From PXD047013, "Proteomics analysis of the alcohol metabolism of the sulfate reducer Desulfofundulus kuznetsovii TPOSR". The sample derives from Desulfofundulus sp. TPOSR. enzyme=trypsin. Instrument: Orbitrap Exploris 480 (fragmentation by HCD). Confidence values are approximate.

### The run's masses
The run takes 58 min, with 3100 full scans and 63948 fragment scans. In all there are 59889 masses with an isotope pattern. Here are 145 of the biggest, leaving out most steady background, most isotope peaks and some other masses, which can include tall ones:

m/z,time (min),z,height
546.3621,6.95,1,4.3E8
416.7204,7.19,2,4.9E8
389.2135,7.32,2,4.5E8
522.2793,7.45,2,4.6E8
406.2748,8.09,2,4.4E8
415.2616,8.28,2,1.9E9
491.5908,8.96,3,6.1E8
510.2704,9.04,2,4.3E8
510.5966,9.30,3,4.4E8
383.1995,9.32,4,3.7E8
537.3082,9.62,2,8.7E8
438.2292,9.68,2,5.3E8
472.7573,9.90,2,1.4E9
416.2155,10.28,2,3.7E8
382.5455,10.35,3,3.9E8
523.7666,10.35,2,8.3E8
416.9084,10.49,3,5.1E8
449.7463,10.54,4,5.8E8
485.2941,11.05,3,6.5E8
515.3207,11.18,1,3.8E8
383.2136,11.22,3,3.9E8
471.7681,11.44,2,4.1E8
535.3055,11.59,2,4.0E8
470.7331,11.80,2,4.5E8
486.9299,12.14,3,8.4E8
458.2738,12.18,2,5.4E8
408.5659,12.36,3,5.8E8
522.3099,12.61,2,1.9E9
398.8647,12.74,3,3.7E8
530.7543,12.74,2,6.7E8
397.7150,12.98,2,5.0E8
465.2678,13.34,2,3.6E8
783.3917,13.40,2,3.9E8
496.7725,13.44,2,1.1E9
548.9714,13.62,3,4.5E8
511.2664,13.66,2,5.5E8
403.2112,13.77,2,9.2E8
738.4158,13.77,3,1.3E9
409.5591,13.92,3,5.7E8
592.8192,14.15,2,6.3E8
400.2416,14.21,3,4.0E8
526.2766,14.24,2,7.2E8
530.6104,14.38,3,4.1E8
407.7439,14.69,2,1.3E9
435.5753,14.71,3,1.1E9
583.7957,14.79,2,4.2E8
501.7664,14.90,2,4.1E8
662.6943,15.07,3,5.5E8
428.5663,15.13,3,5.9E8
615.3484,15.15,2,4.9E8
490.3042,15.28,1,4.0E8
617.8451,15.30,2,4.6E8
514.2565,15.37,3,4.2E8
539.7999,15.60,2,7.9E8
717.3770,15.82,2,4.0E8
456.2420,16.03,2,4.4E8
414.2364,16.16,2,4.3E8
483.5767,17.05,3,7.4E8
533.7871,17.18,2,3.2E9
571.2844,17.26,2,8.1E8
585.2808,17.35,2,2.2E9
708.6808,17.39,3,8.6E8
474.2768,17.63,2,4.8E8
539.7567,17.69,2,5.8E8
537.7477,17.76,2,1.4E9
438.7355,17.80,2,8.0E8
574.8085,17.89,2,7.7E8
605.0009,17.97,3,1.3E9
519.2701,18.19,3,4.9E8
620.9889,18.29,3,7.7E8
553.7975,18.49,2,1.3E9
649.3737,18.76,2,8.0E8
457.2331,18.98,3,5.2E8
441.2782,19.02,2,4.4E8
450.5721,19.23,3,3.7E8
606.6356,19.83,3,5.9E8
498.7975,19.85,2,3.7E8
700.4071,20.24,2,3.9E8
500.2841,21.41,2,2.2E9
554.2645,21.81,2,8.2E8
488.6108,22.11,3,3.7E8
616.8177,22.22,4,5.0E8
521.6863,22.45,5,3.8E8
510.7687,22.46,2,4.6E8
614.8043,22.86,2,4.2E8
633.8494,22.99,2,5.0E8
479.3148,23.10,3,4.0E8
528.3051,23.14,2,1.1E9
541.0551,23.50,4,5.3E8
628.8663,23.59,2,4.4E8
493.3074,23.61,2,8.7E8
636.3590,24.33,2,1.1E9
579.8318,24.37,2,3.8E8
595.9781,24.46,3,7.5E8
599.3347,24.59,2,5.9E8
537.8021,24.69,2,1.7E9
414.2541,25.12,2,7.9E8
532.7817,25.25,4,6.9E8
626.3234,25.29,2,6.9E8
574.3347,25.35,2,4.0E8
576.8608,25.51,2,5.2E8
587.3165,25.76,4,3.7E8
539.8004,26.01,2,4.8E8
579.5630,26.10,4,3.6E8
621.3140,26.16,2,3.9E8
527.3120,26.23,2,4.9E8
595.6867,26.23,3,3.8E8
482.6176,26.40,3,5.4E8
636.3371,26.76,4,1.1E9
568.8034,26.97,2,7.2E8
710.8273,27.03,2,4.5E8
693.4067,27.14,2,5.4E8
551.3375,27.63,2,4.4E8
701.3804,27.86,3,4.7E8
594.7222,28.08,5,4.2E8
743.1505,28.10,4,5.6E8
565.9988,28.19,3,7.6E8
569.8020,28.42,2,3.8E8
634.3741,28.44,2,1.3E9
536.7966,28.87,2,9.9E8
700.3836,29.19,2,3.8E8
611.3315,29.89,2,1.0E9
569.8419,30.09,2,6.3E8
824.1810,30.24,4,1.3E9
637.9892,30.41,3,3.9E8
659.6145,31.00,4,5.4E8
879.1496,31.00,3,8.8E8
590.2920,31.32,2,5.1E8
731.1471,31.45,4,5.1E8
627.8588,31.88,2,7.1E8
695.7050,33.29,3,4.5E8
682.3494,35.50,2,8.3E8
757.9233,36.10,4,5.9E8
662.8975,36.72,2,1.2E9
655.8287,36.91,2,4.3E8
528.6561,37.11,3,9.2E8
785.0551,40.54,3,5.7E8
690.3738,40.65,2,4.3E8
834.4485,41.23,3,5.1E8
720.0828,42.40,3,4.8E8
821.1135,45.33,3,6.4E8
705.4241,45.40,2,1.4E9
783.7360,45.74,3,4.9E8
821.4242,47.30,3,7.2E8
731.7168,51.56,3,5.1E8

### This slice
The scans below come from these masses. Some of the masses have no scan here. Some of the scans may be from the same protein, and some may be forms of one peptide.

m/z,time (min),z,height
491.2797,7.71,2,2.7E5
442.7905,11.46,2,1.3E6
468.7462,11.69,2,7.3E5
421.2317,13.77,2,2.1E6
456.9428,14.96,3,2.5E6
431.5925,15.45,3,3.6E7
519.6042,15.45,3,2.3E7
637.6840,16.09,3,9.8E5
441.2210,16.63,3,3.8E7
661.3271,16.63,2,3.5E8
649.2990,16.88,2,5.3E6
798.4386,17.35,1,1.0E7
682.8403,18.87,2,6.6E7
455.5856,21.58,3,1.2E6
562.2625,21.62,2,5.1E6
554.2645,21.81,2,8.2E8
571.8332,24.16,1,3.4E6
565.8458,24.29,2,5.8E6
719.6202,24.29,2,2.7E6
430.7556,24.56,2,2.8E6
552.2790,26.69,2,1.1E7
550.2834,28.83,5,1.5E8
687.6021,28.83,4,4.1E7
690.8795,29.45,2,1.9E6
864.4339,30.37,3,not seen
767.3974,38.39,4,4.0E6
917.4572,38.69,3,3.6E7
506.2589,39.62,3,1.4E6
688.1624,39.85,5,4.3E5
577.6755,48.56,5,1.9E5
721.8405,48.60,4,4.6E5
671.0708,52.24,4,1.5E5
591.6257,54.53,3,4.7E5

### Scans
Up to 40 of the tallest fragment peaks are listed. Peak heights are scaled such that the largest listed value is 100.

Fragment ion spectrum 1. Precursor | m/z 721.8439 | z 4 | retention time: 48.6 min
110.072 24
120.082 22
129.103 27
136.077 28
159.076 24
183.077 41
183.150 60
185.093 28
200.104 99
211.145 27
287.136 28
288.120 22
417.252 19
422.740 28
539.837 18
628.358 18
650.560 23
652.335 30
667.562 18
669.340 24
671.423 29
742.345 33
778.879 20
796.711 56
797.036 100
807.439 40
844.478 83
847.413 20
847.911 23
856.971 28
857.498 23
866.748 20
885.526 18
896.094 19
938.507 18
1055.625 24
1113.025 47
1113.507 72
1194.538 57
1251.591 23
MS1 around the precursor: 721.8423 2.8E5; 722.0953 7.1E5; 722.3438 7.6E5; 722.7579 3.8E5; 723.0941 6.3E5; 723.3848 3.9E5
Putative IDs:
  AQSPIYGDDMLHFIVEHFDHDLER | 0.90
From: DUF366 domain-containing protein (SAMN02745219_00907, A0A1M6DHD5, Desulfofundulus thermosubterraneus)
Assignments:
* 200.104 = b2
* 1194.538 = y19^2+
* 796.711 = y19^3+
* 1113.025 = y18^2+
* 183.077 = b2-NH3
* 742.345 = y18^3+
* 287.136 = b3
* 136.077 = imm Y
* 110.072 = imm H
* 669.340 = y5
* 847.911 = y13^2+ isotope
* 120.082 = imm F
* 778.879 = y12^2+
* 847.413 = y13^2+
* 866.748 = y21^3+
* 417.252 = y3

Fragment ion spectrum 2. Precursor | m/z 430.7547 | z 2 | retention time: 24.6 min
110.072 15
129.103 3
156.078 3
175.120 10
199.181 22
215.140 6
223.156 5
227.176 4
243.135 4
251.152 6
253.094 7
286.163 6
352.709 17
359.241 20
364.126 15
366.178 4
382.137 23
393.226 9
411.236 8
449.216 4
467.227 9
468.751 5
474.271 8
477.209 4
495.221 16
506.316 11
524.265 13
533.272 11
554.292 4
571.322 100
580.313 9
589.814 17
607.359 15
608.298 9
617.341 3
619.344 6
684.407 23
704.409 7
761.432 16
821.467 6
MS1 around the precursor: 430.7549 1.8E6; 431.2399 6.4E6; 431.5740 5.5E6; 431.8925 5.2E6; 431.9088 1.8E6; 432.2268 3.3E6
Putative IDs:
  VGPTLFAR | 0.99
From: Aldehyde:ferredoxin oxidoreductase (SAMN02745219_01158, A0A1M6EA87, Desulfofundulus thermosubterraneus)
Assignments:
* 352.709 = y6^2+
* 761.432 = y7
* 607.359 = y5
* 175.120 = y1
* 393.226 = y3
* 704.409 = y6
* 129.103 = a2

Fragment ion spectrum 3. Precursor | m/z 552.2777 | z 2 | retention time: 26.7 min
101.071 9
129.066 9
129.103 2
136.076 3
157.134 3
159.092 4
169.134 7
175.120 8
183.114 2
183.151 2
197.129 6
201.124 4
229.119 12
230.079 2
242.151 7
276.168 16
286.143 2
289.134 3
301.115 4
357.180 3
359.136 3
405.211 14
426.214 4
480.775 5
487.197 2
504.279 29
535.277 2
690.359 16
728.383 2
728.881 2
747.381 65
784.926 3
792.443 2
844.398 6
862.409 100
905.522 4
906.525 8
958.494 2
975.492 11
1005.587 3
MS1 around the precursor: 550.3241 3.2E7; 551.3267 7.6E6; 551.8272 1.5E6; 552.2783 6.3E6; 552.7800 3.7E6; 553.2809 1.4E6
Putative IDs:
  GAIDGWVETR | 0.99
From: Aldehyde:ferredoxin oxidoreductase (SAMN02745219_01158, A0A1M6EA87, Desulfofundulus thermosubterraneus)
Assignments:
* 862.409 = y7
* 747.381 = y6
* 504.279 = y4
* 690.359 = y5
* 276.168 = y2
* 405.211 = y3
* 229.119 = internal-ID
* 975.492 = y8
* 129.066 = b2
* 101.071 = a2
* 175.120 = y1
* 242.151 = b3
* 844.398 = y7-H2O
* 201.124 = internal-ID-CO
* 159.092 = imm W
* 359.136 = internal-DGW
* 357.180 = b4
* 286.143 = internal-IDG

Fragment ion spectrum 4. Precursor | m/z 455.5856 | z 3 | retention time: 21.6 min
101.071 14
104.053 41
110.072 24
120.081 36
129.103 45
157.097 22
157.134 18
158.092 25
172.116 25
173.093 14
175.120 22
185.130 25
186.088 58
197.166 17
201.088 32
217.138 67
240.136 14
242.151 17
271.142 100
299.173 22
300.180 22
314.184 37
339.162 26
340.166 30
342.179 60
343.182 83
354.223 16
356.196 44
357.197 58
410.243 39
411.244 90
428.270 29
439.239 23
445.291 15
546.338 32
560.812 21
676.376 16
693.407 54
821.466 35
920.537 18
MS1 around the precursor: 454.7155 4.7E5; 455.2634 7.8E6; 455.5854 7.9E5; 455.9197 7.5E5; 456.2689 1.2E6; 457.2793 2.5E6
Putative IDs:
  MLAEVQFTAARK | 0.99
From: Antitoxin of toxin-antitoxin, RelE / RelB, TA system (SAMN02745219_03223, A0A1M6LSC9, Desulfofundulus thermosubterraneus)
Assignments:
* 217.138 = a2
* 693.407 = y6
* 129.103 = y1-H2O
* 104.053 = imm M
* 120.081 = imm F
* 821.466 = y7
* 546.338 = y5
* 560.812 = y10^2+
* 920.537 = y8
* 676.376 = y6-NH3
* 445.291 = y4
* 101.071 = imm Q

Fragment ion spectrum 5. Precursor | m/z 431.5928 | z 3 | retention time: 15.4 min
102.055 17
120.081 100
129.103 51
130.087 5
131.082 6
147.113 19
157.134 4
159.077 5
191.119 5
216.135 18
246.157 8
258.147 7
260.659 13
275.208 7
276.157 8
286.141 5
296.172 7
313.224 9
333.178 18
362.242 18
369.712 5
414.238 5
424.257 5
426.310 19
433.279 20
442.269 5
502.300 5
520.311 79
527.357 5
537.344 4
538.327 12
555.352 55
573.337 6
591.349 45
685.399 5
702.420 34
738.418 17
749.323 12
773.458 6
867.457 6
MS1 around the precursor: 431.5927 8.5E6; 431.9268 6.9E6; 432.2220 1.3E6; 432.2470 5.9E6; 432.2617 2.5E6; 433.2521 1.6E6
Putative IDs:
  KAILEFASASKK | 0.99
From: Dissimilatory sulfite reductase D (DsrD) (SAMN02745219_00874, A0A1M6DA61, Desulfofundulus thermosubterraneus)
Assignments:
* 120.081 = imm F
* 520.311 = y5
* 555.352 = b5
* 129.103 = y1-H2O
* 591.349 = y6
* 702.420 = b6
* 433.279 = y4
* 426.310 = b4
* 147.113 = y1
* 362.242 = y3
* 216.135 = internal-SK
* 102.055 = imm E
* 738.418 = y7
* 260.659 = y5^2+
* 538.327 = b5-NH3
* 313.224 = b3
* 275.208 = y2
* 867.457 = y8
* 573.337 = y6-H2O
* 131.082 = internal-AS-CO
* 773.458 = b7
* 369.712 = y7^2+
* 130.087 = y1-NH3
* 527.357 = a5
* 159.077 = internal-AS
* 502.300 = y5-H2O
* 685.399 = b6-NH3
* 537.344 = b5-H2O

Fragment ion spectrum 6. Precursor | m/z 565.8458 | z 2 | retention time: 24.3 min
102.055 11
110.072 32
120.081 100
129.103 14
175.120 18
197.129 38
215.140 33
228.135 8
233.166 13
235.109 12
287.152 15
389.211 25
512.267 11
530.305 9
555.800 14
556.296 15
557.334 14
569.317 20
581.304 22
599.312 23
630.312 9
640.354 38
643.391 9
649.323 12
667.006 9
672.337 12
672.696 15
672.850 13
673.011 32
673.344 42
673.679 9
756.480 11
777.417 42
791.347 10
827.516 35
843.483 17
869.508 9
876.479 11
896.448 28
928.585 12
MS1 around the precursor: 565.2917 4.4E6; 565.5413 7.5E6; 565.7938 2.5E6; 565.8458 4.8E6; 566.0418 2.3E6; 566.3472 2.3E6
Putative IDs:
  FRALLQNLR | 0.99
From: Rubrerythrin (SAMN02745219_03239, A0A1M6LTK3, Desulfofundulus thermosubterraneus)
Assignments:
* 120.081 = imm F
* 827.516 = y7
* 175.120 = y1
* 843.483 = b7
* 287.152 = b2-NH3
* 557.334 = precursor-NH3^2+
* 756.480 = y6
* 643.391 = y5
* 530.305 = y4
Probably mixed in: ELAERVTDFSSFVHAHREK/4 at m/z 565.29, with y4 569.317, y5 640.354, y6 777.417, y7 876.479

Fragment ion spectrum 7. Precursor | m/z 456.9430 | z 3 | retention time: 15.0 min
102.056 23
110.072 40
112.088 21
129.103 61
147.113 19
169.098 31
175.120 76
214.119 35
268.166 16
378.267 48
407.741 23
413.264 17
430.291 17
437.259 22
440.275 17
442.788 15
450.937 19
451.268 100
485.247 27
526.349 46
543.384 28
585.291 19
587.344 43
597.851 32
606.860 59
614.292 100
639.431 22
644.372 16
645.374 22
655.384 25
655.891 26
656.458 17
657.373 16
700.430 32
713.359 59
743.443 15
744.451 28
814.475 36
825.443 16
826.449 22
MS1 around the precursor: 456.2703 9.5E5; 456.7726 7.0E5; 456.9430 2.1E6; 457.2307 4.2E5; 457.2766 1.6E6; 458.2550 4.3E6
Putative IDs:
  RQAEEVLLVRR | 0.99
From: Antitoxin of toxin-antitoxin, RelE / RelB, TA system (SAMN02745219_03223, A0A1M6LSC9, Desulfofundulus thermosubterraneus)
Assignments:
* 451.268 = precursor-NH3^3+
* 614.292 = b5
* 175.120 = y1
* 606.860 = y10^2+
* 713.359 = b6
* 378.267 = y6^2+
* 526.349 = y4-NH3
* 597.851 = b10^2+
* 485.247 = b4
* 102.056 = imm E
* 639.431 = y5-NH3
* 826.449 = b7
* 112.088 = imm R-NH3
* 450.937 = precursor-H2O^3+
* 656.458 = y5
* 430.291 = y3
* 413.264 = y3-NH3
* 442.788 = y7^2+

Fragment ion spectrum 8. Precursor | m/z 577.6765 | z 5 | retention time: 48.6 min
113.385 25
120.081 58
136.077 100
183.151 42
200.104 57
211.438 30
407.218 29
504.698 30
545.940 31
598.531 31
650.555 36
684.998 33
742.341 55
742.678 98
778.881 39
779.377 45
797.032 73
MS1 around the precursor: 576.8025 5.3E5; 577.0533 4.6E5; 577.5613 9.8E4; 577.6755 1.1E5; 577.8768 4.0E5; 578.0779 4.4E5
Same neutral mass as scan 1, at another charge and at about the same time. Shared peaks include that scan's b2, y12^2+ and y18^3+.
Putative IDs:
  AQSPIYGDDMLHFIVEHFDHDLER | 0.60
From: DUF366 domain-containing protein (SAMN02745219_00907, A0A1M6DHD5, Desulfofundulus thermosubterraneus), if the peptide is right
Assignments:
* 136.077 = imm Y
* 742.678 = y18^3+ isotope
* 120.081 = imm F
* 200.104 = b2
* 742.341 = y18^3+
* 779.377 = y12^2+ isotope
* 778.881 = y12^2+
* 684.998 = y16^3+

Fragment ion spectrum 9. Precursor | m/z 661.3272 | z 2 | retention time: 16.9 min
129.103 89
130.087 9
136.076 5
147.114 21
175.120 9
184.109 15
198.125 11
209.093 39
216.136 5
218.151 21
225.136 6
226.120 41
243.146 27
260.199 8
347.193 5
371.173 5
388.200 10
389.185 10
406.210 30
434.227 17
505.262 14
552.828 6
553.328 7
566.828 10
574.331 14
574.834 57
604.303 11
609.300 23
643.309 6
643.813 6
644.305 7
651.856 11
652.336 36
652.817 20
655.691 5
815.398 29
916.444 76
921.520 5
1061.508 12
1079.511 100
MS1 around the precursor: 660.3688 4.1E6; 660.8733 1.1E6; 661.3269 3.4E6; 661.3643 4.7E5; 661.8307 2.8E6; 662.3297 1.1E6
Putative IDs:
  NKYTYFASEAK | 0.99
From: Rubrerythrin (SAMN02745219_03239, A0A1M6LTK3, Desulfofundulus thermosubterraneus)
Assignments:
* 1079.511 = y9
* 129.103 = y1-H2O
* 916.444 = y8
* 226.120 = b2-NH3
* 652.336 = y6
* 406.210 = b3
* 815.398 = y7
* 243.146 = b2
* 218.151 = y2
* 147.114 = y1
* 652.817 = precursor-NH3^2+
* 434.227 = y4
* 505.262 = y5
* 1061.508 = y9-H2O
* 604.303 = y10^2+
* 389.185 = b3-NH3
* 388.200 = b3-H2O
* 130.087 = y1-NH3
* 225.136 = b2-H2O
* 136.076 = imm Y
* 347.193 = y3

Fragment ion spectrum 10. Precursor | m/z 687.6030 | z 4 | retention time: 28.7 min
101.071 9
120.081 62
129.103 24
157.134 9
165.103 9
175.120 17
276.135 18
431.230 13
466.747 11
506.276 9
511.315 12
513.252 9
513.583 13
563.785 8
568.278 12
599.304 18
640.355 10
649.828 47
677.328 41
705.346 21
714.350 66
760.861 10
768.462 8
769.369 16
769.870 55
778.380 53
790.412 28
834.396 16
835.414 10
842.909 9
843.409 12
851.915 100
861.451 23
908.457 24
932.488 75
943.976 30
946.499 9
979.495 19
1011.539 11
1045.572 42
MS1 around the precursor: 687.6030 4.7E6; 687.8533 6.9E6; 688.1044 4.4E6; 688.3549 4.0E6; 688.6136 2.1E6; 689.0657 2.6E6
Putative IDs:
  KAGYEQIAAIFQETADNEKEHAKR | 0.99
From: Rubrerythrin (SAMN02745219_03239, A0A1M6LTK3, Desulfofundulus thermosubterraneus)
Assignments:
* 851.915 = y14^2+
* 932.488 = b9
* 714.350 = y12^2+
* 120.081 = imm F
* 769.870 = y13-NH3^2+
* 778.380 = y13^2+
* 649.828 = y11^2+
* 1045.572 = b10
* 677.328 = b6
* 943.976 = y16^2+
* 790.412 = b7
* 908.457 = y15^2+
* 861.451 = b8
* 705.346 = y12-H2O^2+
* 979.495 = y17^2+
* 276.135 = internal-FQ
* 599.304 = y10^2+
* 175.120 = y1
* 769.369 = y13-H2O^2+
* 431.230 = b8^2+
* 511.315 = y4
* 568.278 = y14^3+
* 843.409 = y14-NH3^2+
* 466.747 = b9^2+
* 1011.539 = y8
* 640.355 = y5
* 842.909 = y14-H2O^2+
* 506.276 = y8^2+
* 101.071 = imm Q
* 563.785 = y9^2+

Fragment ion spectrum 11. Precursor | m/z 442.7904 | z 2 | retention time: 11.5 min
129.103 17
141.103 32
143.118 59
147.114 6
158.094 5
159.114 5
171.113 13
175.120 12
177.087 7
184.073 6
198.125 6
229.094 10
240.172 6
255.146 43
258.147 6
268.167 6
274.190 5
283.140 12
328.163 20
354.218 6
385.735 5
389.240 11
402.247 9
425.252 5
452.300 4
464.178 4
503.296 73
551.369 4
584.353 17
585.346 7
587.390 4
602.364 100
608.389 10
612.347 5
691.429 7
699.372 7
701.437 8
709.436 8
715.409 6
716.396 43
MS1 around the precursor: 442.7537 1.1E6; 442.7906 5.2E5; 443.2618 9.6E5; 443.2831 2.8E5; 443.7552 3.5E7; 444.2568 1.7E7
Putative IDs: unassigned

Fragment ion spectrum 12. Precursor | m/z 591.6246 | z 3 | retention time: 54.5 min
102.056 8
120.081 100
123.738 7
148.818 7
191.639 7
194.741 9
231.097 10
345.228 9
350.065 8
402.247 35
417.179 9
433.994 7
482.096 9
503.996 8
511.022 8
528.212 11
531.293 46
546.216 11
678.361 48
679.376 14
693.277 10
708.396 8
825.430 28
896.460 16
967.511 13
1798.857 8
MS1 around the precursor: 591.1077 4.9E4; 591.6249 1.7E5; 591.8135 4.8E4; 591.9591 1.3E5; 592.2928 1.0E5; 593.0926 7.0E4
Putative IDs:
  EEGFTEIAAFFEGVAR | 0.99
From: Rubrerythrin (SAMN02745219_03239, A0A1M6LTK3, Desulfofundulus thermosubterraneus)
Assignments:
* 120.081 = imm F
* 678.361 = y6
* 531.293 = y5
* 402.247 = y4
* 825.430 = y7
* 896.460 = y8
* 967.511 = y9
* 546.216 = b5-H2O
* 693.277 = b6
* 231.097 = a2
* 345.228 = y3
* 102.056 = a1

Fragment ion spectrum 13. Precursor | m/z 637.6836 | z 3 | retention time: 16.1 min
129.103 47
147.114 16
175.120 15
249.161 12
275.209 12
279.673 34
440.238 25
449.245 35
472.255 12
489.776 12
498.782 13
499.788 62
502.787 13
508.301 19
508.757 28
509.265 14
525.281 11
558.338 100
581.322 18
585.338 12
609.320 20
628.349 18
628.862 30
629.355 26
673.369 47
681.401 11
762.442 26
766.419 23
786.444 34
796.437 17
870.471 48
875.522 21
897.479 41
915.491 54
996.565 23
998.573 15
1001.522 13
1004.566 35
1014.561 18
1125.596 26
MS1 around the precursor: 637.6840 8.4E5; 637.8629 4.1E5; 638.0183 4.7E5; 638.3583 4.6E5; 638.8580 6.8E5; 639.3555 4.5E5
Putative IDs:
  VVRTPQDTVEIDPTGKR | 0.99
From: YlxR domain-containing protein (SAMN02745219_00305, A0A1M6B4R7, Desulfofundulus thermosubterraneus)
Assignments:
* 558.338 = y5
* 915.491 = y8
* 673.369 = y6
* 897.479 = b8
* 449.245 = b8^2+
* 279.673 = y5^2+
* 786.444 = y7
* 1125.596 = b10
* 440.238 = b8-H2O^2+
* 996.565 = b9
* 1014.561 = y9
* 796.437 = b7
* 175.120 = y1
* 498.782 = b9^2+
* 489.776 = b9-H2O^2+
* 681.401 = b6

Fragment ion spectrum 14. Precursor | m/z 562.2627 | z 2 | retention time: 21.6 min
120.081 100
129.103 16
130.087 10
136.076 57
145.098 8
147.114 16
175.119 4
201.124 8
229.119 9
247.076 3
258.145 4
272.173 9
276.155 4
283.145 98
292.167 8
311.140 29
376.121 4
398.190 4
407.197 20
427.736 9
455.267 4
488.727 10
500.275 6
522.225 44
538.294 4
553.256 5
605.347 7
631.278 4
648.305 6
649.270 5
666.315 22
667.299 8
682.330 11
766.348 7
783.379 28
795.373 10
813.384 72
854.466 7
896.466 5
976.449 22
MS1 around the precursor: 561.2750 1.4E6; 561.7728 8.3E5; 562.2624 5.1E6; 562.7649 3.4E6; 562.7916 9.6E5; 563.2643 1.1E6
Putative IDs:
  FYFKDM(ox)EK | 0.99
From: Dissimilatory sulfite reductase D (DsrD) (SAMN02745219_00874, A0A1M6DA61, Desulfofundulus thermosubterraneus)
Assignments:
* 120.081 = imm F
* 283.145 = a2
* 813.384 = y6
* 136.076 = imm Y
* 311.140 = b2
* 666.315 = y5
* 976.449 = y7
* 407.197 = y6^2+
* 129.103 = y1-H2O
* 147.114 = y1
* 130.087 = y1-NH3
* 488.727 = y7^2+
* 795.373 = y6-H2O
* 648.305 = y5-H2O
* 553.256 = precursor-H2O^2+
* 276.155 = y2
* 398.190 = y6-H2O^2+
* 258.145 = y2-H2O

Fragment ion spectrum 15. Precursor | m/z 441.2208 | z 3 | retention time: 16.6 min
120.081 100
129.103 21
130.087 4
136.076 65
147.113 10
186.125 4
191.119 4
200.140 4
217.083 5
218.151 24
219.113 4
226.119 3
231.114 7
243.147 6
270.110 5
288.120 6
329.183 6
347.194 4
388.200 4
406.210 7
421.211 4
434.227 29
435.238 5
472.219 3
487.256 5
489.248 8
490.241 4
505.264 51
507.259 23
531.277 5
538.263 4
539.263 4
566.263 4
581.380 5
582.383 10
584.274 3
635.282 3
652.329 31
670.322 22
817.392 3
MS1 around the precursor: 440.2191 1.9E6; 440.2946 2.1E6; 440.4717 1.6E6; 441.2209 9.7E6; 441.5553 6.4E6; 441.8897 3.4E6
The same neutral mass as scan 9, at another charge and at about the same time. Recurring here: scan 9's b2, b3, y1, y2, y3, y4, y5 and y6.
Putative IDs:
  NKYTYFASEAK | 0.99
From: Rubrerythrin (SAMN02745219_03239, A0A1M6LTK3, Desulfofundulus thermosubterraneus)
Assignments:
* 120.081 = imm F
* 136.076 = imm Y
* 505.264 = y5
* 652.329 = y6
* 434.227 = y4
* 218.151 = y2
* 507.259 = b4
* 670.322 = b5
* 129.103 = y1-H2O
* 147.113 = y1
* 489.248 = b4-H2O
* 406.210 = b3
* 288.120 = internal-ASE
* 243.147 = b2
* 329.183 = y3-H2O
* 487.256 = y5-H2O
* 270.110 = internal-ASE-H2O
* 217.083 = internal-SE
* 130.087 = y1-NH3
* 388.200 = b3-H2O
* 200.140 = y2-H2O
* 347.194 = y3
* 191.119 = internal-FA-CO
* 219.113 = internal-FA
* 226.119 = b2-NH3
* 817.392 = b6

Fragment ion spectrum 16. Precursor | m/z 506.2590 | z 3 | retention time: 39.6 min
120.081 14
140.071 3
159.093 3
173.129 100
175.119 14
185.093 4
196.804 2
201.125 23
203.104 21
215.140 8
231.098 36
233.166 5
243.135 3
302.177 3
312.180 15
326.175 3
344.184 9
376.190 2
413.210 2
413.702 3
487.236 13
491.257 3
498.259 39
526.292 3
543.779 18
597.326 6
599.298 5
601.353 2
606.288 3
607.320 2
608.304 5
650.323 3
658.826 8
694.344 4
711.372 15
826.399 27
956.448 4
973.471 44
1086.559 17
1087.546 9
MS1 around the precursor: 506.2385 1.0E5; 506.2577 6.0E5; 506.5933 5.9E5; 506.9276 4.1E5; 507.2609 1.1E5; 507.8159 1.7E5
Putative IDs:
  SLTEIFDNVWHR | 0.99
From: Antitoxin of toxin-antitoxin, RelE / RelB, TA system (SAMN02745219_03223, A0A1M6LSC9, Desulfofundulus thermosubterraneus)
Assignments:
* 173.129 = a2
* 973.471 = y7
* 498.259 = y3
* 231.098 = internal-TE
* 826.399 = y6
* 201.125 = b2
* 203.104 = internal-TE-CO
* 543.779 = y8^2+
* 1086.559 = y8
* 711.372 = y5
* 312.180 = y2
* 175.119 = y1
* 120.081 = imm F
* 487.236 = y7^2+
* 344.184 = internal-LTE
* 215.140 = internal-LT
* 658.826 = y10^2+
* 597.326 = y4
* 608.304 = y9^2+
* 599.298 = y9-H2O^2+
* 694.344 = y5-NH3
* 956.448 = y7-NH3
* 159.093 = imm W
* 526.292 = b5-H2O
* 413.702 = y6^2+
* 326.175 = internal-LTE-H2O
* 243.135 = internal-EI
* 302.177 = b3
* 413.210 = b4-H2O
* 376.190 = internal-IFD

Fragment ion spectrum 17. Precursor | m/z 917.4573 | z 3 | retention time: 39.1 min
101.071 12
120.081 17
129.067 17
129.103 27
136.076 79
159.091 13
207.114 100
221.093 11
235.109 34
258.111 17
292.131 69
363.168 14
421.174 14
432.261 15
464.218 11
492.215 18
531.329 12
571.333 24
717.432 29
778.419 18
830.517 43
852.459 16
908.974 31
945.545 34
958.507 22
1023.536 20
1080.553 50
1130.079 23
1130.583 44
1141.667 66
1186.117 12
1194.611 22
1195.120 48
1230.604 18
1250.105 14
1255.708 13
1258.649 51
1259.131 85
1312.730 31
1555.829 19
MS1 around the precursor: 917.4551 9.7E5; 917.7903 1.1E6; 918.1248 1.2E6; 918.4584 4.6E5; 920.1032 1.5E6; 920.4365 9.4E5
Putative IDs: unidentified

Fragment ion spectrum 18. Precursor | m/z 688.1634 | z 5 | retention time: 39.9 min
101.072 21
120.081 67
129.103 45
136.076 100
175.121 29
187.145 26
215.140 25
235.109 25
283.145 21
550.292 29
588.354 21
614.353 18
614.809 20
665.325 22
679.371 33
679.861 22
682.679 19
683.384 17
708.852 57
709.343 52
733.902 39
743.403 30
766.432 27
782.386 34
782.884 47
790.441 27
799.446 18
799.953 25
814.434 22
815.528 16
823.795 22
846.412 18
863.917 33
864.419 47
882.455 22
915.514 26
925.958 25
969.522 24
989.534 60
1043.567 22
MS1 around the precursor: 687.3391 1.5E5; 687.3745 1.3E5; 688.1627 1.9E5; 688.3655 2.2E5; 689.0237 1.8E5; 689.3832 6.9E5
Putative IDs:
  EIKKAASELINEGTLIYFSTGSTTMYGLKDR | 0.90
From: Dissimilatory sulfite reductase D (DsrD) (SAMN02745219_00874, A0A1M6DA61, Desulfofundulus thermosubterraneus)
Assignments:
* 136.076 = imm Y
* 120.081 = imm F
* 708.852 = y13^2+
* 864.419 = y15^2+ isotope
* 782.884 = y14^2+ isotope
* 733.902 = b14-H2O^2+
* 782.386 = y14^2+
* 863.917 = y15^2+
* 175.121 = y1
* 790.441 = b15-H2O^2+
* 215.140 = a2
* 799.953 = b15^2+ isotope
* 235.109 = internal-FS
* 882.455 = y7
* 665.325 = y12^2+
* 588.354 = y5
* 614.809 = y11^2+
* 799.446 = b15^2+
* 683.384 = b13-H2O^2+

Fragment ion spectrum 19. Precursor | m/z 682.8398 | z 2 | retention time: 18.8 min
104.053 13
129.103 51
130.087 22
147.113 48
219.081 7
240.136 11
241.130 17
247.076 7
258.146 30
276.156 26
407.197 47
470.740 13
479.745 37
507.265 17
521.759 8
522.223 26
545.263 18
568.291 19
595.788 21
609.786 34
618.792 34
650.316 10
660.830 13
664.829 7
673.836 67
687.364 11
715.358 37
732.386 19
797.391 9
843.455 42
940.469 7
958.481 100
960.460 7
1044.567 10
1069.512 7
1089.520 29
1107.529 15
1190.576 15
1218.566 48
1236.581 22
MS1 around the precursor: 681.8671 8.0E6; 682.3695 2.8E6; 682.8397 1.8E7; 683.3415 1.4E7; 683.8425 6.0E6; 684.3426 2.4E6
Putative IDs:
  TRFYFKDMEK | 0.99
From: Dissimilatory sulfite reductase D (DsrD) (SAMN02745219_00874, A0A1M6DA61, Desulfofundulus thermosubterraneus)
Assignments:
* 958.481 = b7
* 673.836 = precursor-H2O^2+
* 129.103 = y1-H2O
* 1218.566 = b9
* 147.113 = y1
* 407.197 = y3
* 843.455 = b6
* 479.745 = b7^2+
* 715.358 = b5
* 609.786 = b9^2+
* 258.146 = y2-H2O
* 1089.520 = b8
* 276.156 = y2
* 522.223 = y4
* 130.087 = y1-NH3
* 568.291 = b4
* 545.263 = b8^2+
* 241.130 = b2-NH3
* 1107.529 = y8
* 1190.576 = a9
* 470.740 = b7-H2O^2+
* 104.053 = imm M
* 687.364 = a5
* 650.316 = y5
* 797.391 = y6
* 960.460 = y7
* 219.081 = internal-DM-CO
* 247.076 = internal-DM
* 940.469 = b7-H2O

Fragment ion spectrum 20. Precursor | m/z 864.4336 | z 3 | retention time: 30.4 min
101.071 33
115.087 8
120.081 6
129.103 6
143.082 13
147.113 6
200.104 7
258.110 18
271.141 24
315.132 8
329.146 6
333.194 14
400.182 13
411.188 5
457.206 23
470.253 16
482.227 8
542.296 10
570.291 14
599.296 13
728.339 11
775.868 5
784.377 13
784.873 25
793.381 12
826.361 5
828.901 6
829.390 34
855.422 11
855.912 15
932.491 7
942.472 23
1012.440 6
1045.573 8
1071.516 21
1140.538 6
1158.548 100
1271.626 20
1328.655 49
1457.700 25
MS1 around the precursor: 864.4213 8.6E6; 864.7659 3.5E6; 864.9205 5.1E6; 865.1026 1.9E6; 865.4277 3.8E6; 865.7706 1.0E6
Against scan 10, this peptide measures about 156.10 Da lighter. Recurring here: that scan's b9 and b10. Moved by the same mass: scan 10's y8 to 855.422 (y7 here).
Putative IDs:
  KAGYEQIAAIFQETADNEKEHAK | 0.60
From: Rubrerythrin (SAMN02745219_03239, A0A1M6LTK3, Desulfofundulus thermosubterraneus), if the peptide is right
Assignments:
* 101.071 = imm Q
* 855.422 = y7
* 1045.573 = b10
* 932.491 = b9
* 129.103 = y1-H2O
* 120.081 = imm F
* 147.113 = y1

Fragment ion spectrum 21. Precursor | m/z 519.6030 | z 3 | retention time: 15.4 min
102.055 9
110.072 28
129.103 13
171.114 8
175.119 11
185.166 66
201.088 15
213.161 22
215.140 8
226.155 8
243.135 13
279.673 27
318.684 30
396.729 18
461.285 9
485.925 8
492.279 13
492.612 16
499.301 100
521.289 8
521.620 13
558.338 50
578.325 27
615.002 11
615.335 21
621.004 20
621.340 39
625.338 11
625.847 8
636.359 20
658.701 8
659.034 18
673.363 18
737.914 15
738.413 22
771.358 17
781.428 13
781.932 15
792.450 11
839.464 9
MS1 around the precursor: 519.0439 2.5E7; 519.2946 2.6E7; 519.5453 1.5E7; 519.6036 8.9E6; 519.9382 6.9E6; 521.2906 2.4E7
Compared with scan 13, the neutral mass is about 354.24 Da lighter. The peaks in common include scan 13's y1, y5, y5^2+ and y6. Shifted by that mass: scan 13's b10 to 771.358 (b7 here).
Putative IDs:
  TPQDTVEIDPTGKR | 0.90
From: YlxR domain-containing protein (SAMN02745219_00305, A0A1M6B4R7, Desulfofundulus thermosubterraneus)
Assignments:
* 558.338 = y5
* 279.673 = y5^2+
* 673.363 = y6
* 771.358 = b7
* 175.119 = y1
* 102.055 = imm E
* 461.285 = y4
* 485.925 = y13^3+
* 171.114 = a2

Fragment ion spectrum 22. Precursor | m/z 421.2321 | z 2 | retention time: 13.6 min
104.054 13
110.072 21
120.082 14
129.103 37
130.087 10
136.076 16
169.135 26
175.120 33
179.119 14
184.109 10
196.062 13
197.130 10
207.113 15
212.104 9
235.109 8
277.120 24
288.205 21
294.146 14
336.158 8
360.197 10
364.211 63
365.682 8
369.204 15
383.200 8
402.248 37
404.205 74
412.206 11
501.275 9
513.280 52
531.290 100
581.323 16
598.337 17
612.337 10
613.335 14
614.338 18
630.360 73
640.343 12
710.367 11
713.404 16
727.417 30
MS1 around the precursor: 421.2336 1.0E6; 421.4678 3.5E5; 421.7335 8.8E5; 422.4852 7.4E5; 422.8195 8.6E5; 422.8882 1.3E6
Putative IDs:
  NPVENLR | 0.99
From: Aldehyde:ferredoxin oxidoreductase (SAMN02745219_01158, A0A1M6EA87, Desulfofundulus thermosubterraneus)
Assignments:
* 531.290 = y4
* 630.360 = y5
* 364.211 = y6^2+
* 513.280 = y4-H2O
* 402.248 = y3
* 175.120 = y1
* 727.417 = y6
* 169.135 = internal-PV-CO
* 288.205 = y2
* 613.335 = y5-NH3
* 294.146 = b3-NH3
* 184.109 = a2
* 197.130 = internal-PV
* 212.104 = b2

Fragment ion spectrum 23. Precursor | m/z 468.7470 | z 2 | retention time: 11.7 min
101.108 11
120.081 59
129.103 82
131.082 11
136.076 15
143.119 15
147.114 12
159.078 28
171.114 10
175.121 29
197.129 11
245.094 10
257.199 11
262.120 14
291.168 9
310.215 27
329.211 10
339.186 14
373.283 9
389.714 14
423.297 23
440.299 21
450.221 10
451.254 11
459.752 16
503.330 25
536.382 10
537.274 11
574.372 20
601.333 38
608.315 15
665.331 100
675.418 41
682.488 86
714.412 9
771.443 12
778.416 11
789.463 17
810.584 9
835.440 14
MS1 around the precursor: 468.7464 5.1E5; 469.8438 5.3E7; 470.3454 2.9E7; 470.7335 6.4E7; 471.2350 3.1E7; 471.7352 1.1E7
Putative IDs:
  TGLGAVM(ox)GSK | 0.99
From: Aldehyde:ferredoxin oxidoreductase (SAMN02745219_01158, A0A1M6EA87, Desulfofundulus thermosubterraneus)
Assignments:
* 665.331 = y7
* 129.103 = y1-H2O
* 601.333 = y7-CH4SO
* 159.078 = b2
* 608.315 = y6
* 389.714 = y8^2+
* 835.440 = y9
* 771.443 = y9-CH4SO
* 147.114 = y1
* 778.416 = y8
* 537.274 = y5
* 131.082 = a2
* 101.108 = imm K
* 291.168 = y3

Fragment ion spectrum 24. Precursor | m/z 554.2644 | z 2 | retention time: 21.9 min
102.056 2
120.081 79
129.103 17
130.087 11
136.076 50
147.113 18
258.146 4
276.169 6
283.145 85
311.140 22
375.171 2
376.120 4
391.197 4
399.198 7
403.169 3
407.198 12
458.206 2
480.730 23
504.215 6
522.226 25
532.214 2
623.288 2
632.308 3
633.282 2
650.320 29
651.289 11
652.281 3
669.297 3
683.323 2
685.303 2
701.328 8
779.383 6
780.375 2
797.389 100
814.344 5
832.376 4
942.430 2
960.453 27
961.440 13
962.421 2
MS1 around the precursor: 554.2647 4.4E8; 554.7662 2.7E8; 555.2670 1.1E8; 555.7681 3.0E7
Compared with scan 14, this peptide measures about 16.00 Da lighter. Recurring here: scan 14's b2 and y1. Moved by the same mass, divided by the ion's charge: scan 14's y5 to 650.320, y6 to 797.389, y6^2+ to 399.198, y7 to 960.453, y7^2+ to 480.730.
Putative IDs:
  FYFKDMEK | 0.99
From: Dissimilatory sulfite reductase D (DsrD) (SAMN02745219_00874, A0A1M6DA61, Desulfofundulus thermosubterraneus)
Assignments:
* 797.389 = y6
* 283.145 = a2
* 120.081 = imm F
* 136.076 = imm Y
* 650.320 = y5
* 960.453 = y7
* 522.226 = y4
* 480.730 = y7^2+
* 311.140 = b2
* 147.113 = y1
* 129.103 = y1-H2O
* 407.198 = y3
* 130.087 = y1-NH3
* 701.328 = b5
* 399.198 = y6^2+
* 504.215 = y4-H2O
* 779.383 = y6-H2O
* 391.197 = internal-FKD
* 258.146 = y2-H2O
* 832.376 = b6
* 376.120 = internal-DME
* 632.308 = y5-H2O
* 375.171 = internal-KDM
* 683.323 = b5-H2O
* 102.056 = imm E
* 458.206 = b3

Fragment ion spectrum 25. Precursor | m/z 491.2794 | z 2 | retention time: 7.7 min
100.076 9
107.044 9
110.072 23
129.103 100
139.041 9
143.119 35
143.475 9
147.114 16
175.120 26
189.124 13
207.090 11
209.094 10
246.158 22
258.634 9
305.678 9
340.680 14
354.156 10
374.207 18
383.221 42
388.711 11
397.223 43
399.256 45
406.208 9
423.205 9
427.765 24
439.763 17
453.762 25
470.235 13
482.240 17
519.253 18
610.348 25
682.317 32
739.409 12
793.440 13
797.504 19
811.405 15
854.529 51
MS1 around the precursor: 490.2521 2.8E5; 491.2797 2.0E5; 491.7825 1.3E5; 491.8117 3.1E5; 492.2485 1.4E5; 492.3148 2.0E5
Putative IDs: no peptide assigned

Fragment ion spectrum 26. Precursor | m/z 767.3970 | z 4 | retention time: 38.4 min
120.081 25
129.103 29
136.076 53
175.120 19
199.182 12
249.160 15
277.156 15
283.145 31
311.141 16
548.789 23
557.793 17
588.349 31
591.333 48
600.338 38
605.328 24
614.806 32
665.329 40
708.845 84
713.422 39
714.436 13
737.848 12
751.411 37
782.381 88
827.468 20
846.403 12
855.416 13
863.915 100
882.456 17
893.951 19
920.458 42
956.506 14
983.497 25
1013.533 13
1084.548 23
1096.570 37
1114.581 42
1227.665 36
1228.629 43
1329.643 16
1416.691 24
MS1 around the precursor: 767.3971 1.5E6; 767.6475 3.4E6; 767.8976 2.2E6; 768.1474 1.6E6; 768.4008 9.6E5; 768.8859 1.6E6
Against scan 18, this peptide measures about 370.22 Da lighter. Recurring here: that scan's y1, y5, y7, y11^2+, y12^2+, y13^2+, y14^2+ and y15^2+.
Putative IDs:
  KAASELINEGTLIYFSTGSTTMYGLKDR | 0.99
From: Dissimilatory sulfite reductase D (DsrD) (SAMN02745219_00874, A0A1M6DA61, Desulfofundulus thermosubterraneus)
Assignments:
* 863.915 = y15^2+
* 782.381 = y14^2+
* 708.845 = y13^2+
* 136.076 = imm Y
* 1114.581 = b11
* 920.458 = y16^2+
* 665.329 = y12^2+
* 713.422 = b7
* 600.338 = b6
* 1096.570 = b11-H2O
* 751.411 = y6
* 1227.665 = b12
* 614.806 = y11^2+
* 283.145 = internal-YF-CO
* 588.349 = y5
* 983.497 = y8
* 120.081 = imm F
* 605.328 = b12-H2O^2+
* 1416.691 = y13
* 548.789 = b11-H2O^2+
* 1084.548 = y9
* 827.468 = b8
* 175.120 = y1
* 557.793 = b11^2+
* 882.456 = y7
* 311.141 = internal-YF
* 1329.643 = y12
* 249.160 = internal-IY-CO
* 277.156 = internal-IY
* 956.506 = b9
* 1013.533 = b10

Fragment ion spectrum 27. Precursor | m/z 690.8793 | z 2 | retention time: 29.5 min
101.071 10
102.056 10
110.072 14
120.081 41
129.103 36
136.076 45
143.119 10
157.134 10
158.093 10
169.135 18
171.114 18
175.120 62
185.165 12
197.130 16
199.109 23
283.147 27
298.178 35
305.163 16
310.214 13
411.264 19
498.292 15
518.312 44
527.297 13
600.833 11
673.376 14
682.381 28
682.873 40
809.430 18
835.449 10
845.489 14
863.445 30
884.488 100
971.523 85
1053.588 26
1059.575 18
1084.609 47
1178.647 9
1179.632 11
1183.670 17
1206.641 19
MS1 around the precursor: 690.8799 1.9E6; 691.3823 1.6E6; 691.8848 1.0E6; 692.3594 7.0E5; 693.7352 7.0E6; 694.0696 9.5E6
Putative IDs:
  YFGPRLEPVFR | 0.70
From: Protein-arginine kinase activator protein McsA (SAMN02745219_02748, A0A1M6JZ18, Desulfofundulus thermosubterraneus), if the peptide is right
Assignments:
* 175.120 = y1
* 136.076 = imm Y
* 518.312 = y4
* 120.081 = imm F
* 863.445 = b7
* 283.147 = a2
* 1053.588 = y9-NH3
* 1206.641 = b10
* 1059.575 = b9
* 305.163 = y2-NH3
* 498.292 = y8-H2O^2+
* 527.297 = y9-NH3^2+
* 600.833 = y10-NH3^2+
* 835.449 = a7
* 102.056 = imm E
* 158.093 = y1-NH3
* 1178.647 = a10

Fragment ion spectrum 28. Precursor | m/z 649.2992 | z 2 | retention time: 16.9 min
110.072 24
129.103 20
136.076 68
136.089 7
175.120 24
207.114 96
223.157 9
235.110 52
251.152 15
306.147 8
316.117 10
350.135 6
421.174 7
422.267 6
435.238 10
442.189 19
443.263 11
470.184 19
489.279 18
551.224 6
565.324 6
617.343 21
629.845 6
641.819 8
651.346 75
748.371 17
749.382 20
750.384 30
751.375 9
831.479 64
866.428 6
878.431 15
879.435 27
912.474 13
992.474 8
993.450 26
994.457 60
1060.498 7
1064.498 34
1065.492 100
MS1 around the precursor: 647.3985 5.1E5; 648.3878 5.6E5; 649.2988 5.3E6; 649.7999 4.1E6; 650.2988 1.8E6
Putative IDs:
  AYADEMQSVQR | 0.99
From: DUF366 domain-containing protein (SAMN02745219_00907, A0A1M6DHD5, Desulfofundulus thermosubterraneus)
Assignments:
* 207.114 = a2
* 136.076 = imm Y
* 235.110 = b2
* 175.120 = y1
* 617.343 = y5
* 489.279 = y4
* 316.117 = internal-ADE
* 306.147 = b3
* 421.174 = b4
* 350.135 = internal-YAD

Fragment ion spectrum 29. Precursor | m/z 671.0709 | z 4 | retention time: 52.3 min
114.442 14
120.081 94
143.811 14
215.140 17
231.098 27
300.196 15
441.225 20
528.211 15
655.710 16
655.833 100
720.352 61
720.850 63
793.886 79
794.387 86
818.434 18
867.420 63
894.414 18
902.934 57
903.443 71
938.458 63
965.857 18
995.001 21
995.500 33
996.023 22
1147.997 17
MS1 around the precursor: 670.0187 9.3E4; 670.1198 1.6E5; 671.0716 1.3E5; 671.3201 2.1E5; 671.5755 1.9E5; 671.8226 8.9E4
Putative IDs:
  EEGFTEIAAFFEGVARVEEEHER | 0.90
From: Rubrerythrin (SAMN02745219_03239, A0A1M6LTK3, Desulfofundulus thermosubterraneus)
Assignments:
* 655.833 = y11^2+
* 120.081 = imm F
* 794.387 = y13^2+ isotope
* 793.886 = y13^2+
* 903.443 = y15^2+ isotope
* 867.420 = y14^2+
* 720.850 = y12^2+ isotope
* 938.458 = y16^2+
* 720.352 = y12^2+
* 902.934 = y15^2+
* 995.500 = y17^2+ isotope
* 231.098 = a2
* 995.001 = y17^2+
* 441.225 = y3

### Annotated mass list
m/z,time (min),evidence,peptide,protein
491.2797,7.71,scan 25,unknown,-
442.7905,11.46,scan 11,unknown,-
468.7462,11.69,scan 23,TGLGAVM(ox)GSK,Aldehyde:ferredoxin oxidoreductase (A0A1M6EA87)
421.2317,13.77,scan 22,NPVENLR,Aldehyde:ferredoxin oxidoreductase (A0A1M6EA87)
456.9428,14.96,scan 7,RQAEEVLLVRR,"Antitoxin of toxin-antitoxin, RelE / RelB, TA system (A0A1M6LSC9)"
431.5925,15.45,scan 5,KAILEFASASKK,Dissimilatory sulfite reductase D (DsrD) (A0A1M6DA61)
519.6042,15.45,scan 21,TPQDTVEIDPTGKR,YlxR domain-containing protein (A0A1M6B4R7)
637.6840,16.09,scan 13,VVRTPQDTVEIDPTGKR,YlxR domain-containing protein (A0A1M6B4R7)
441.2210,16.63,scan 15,NKYTYFASEAK,Rubrerythrin (A0A1M6LTK3)
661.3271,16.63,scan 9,NKYTYFASEAK,Rubrerythrin (A0A1M6LTK3)
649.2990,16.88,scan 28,AYADEMQSVQR,DUF366 domain-containing protein (A0A1M6DHD5)
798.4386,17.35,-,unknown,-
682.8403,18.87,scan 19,TRFYFKDMEK,Dissimilatory sulfite reductase D (DsrD) (A0A1M6DA61)
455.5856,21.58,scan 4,MLAEVQFTAARK,"Antitoxin of toxin-antitoxin, RelE / RelB, TA system (A0A1M6LSC9)"
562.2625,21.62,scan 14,FYFKDM(ox)EK,Dissimilatory sulfite reductase D (DsrD) (A0A1M6DA61)
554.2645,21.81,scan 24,FYFKDMEK,Dissimilatory sulfite reductase D (DsrD) (A0A1M6DA61)
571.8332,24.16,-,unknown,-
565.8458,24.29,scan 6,FRALLQNLR,Rubrerythrin (A0A1M6LTK3)
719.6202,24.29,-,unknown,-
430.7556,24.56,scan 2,VGPTLFAR,Aldehyde:ferredoxin oxidoreductase (A0A1M6EA87)
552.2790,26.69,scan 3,GAIDGWVETR,Aldehyde:ferredoxin oxidoreductase (A0A1M6EA87)
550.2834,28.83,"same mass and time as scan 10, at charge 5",KAGYEQIAAIFQETADNEKEHAKR,Rubrerythrin (A0A1M6LTK3)
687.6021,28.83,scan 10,KAGYEQIAAIFQETADNEKEHAKR,Rubrerythrin (A0A1M6LTK3)
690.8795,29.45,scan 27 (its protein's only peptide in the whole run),YFGPRLEPVFR (uncertain),"Protein-arginine kinase activator protein McsA (A0A1M6JZ18), if the peptide is right (rests on one peptide)"
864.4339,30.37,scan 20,KAGYEQIAAIFQETADNEKEHAK (uncertain),"Rubrerythrin (A0A1M6LTK3), if the peptide is right"
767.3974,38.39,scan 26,KAASELINEGTLIYFSTGSTTMYGLKDR,Dissimilatory sulfite reductase D (DsrD) (A0A1M6DA61)
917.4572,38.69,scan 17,unknown,-
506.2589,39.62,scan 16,SLTEIFDNVWHR,"Antitoxin of toxin-antitoxin, RelE / RelB, TA system (A0A1M6LSC9)"
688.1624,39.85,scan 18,EIKKAASELINEGTLIYFSTGSTTMYGLKDR,Dissimilatory sulfite reductase D (DsrD) (A0A1M6DA61)
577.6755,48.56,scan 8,AQSPIYGDDMLHFIVEHFDHDLER (uncertain),"DUF366 domain-containing protein (A0A1M6DHD5), if the peptide is right"
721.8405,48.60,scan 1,AQSPIYGDDMLHFIVEHFDHDLER,DUF366 domain-containing protein (A0A1M6DHD5)
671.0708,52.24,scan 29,EEGFTEIAAFFEGVARVEEEHER,Rubrerythrin (A0A1M6LTK3)
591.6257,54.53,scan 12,EEGFTEIAAFFEGVAR,Rubrerythrin (A0A1M6LTK3)

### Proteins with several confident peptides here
- Scans 1 and 28: 2 peptides of DUF366 domain-containing protein (SAMN02745219_00907, A0A1M6DHD5, Desulfofundulus thermosubterraneus). These scans cover residues 55-78 and 167-177 of its 186 residues. Scan 8 may belong here too.
- Scans 2, 3, 22 and 23: 4 peptides of Aldehyde:ferredoxin oxidoreductase (SAMN02745219_01158, A0A1M6EA87, Desulfofundulus thermosubterraneus). These scans cover residues 187-196, 263-272, 456-462 and 534-541 of its 650 residues.
- Scans 4, 7 and 16: 3 peptides of Antitoxin of toxin-antitoxin, RelE / RelB, TA system (SAMN02745219_03223, A0A1M6LSC9, Desulfofundulus thermosubterraneus). These scans cover residues 3-26 and 35-45 of its 141 residues.
- Scans 5, 14, 18, 19, 24 and 26: 5 peptides of Dissimilatory sulfite reductase D (DsrD) (SAMN02745219_00874, A0A1M6DA61, Desulfofundulus thermosubterraneus). These scans cover residues 6-27 and 40-70 of its 78 residues.
- Scans 6, 9, 10, 12, 15 and 29: 5 peptides of Rubrerythrin (SAMN02745219_03239, A0A1M6LTK3, Desulfofundulus thermosubterraneus). These scans cover residues 25-59, 98-120 and 122-130 of its 178 residues. Scan 20 may belong here too.
- Scans 13 and 21: 2 peptides of YlxR domain-containing protein (SAMN02745219_00305, A0A1M6B4R7, Desulfofundulus thermosubterraneus). These scans cover residues 35-51 of its 96 residues.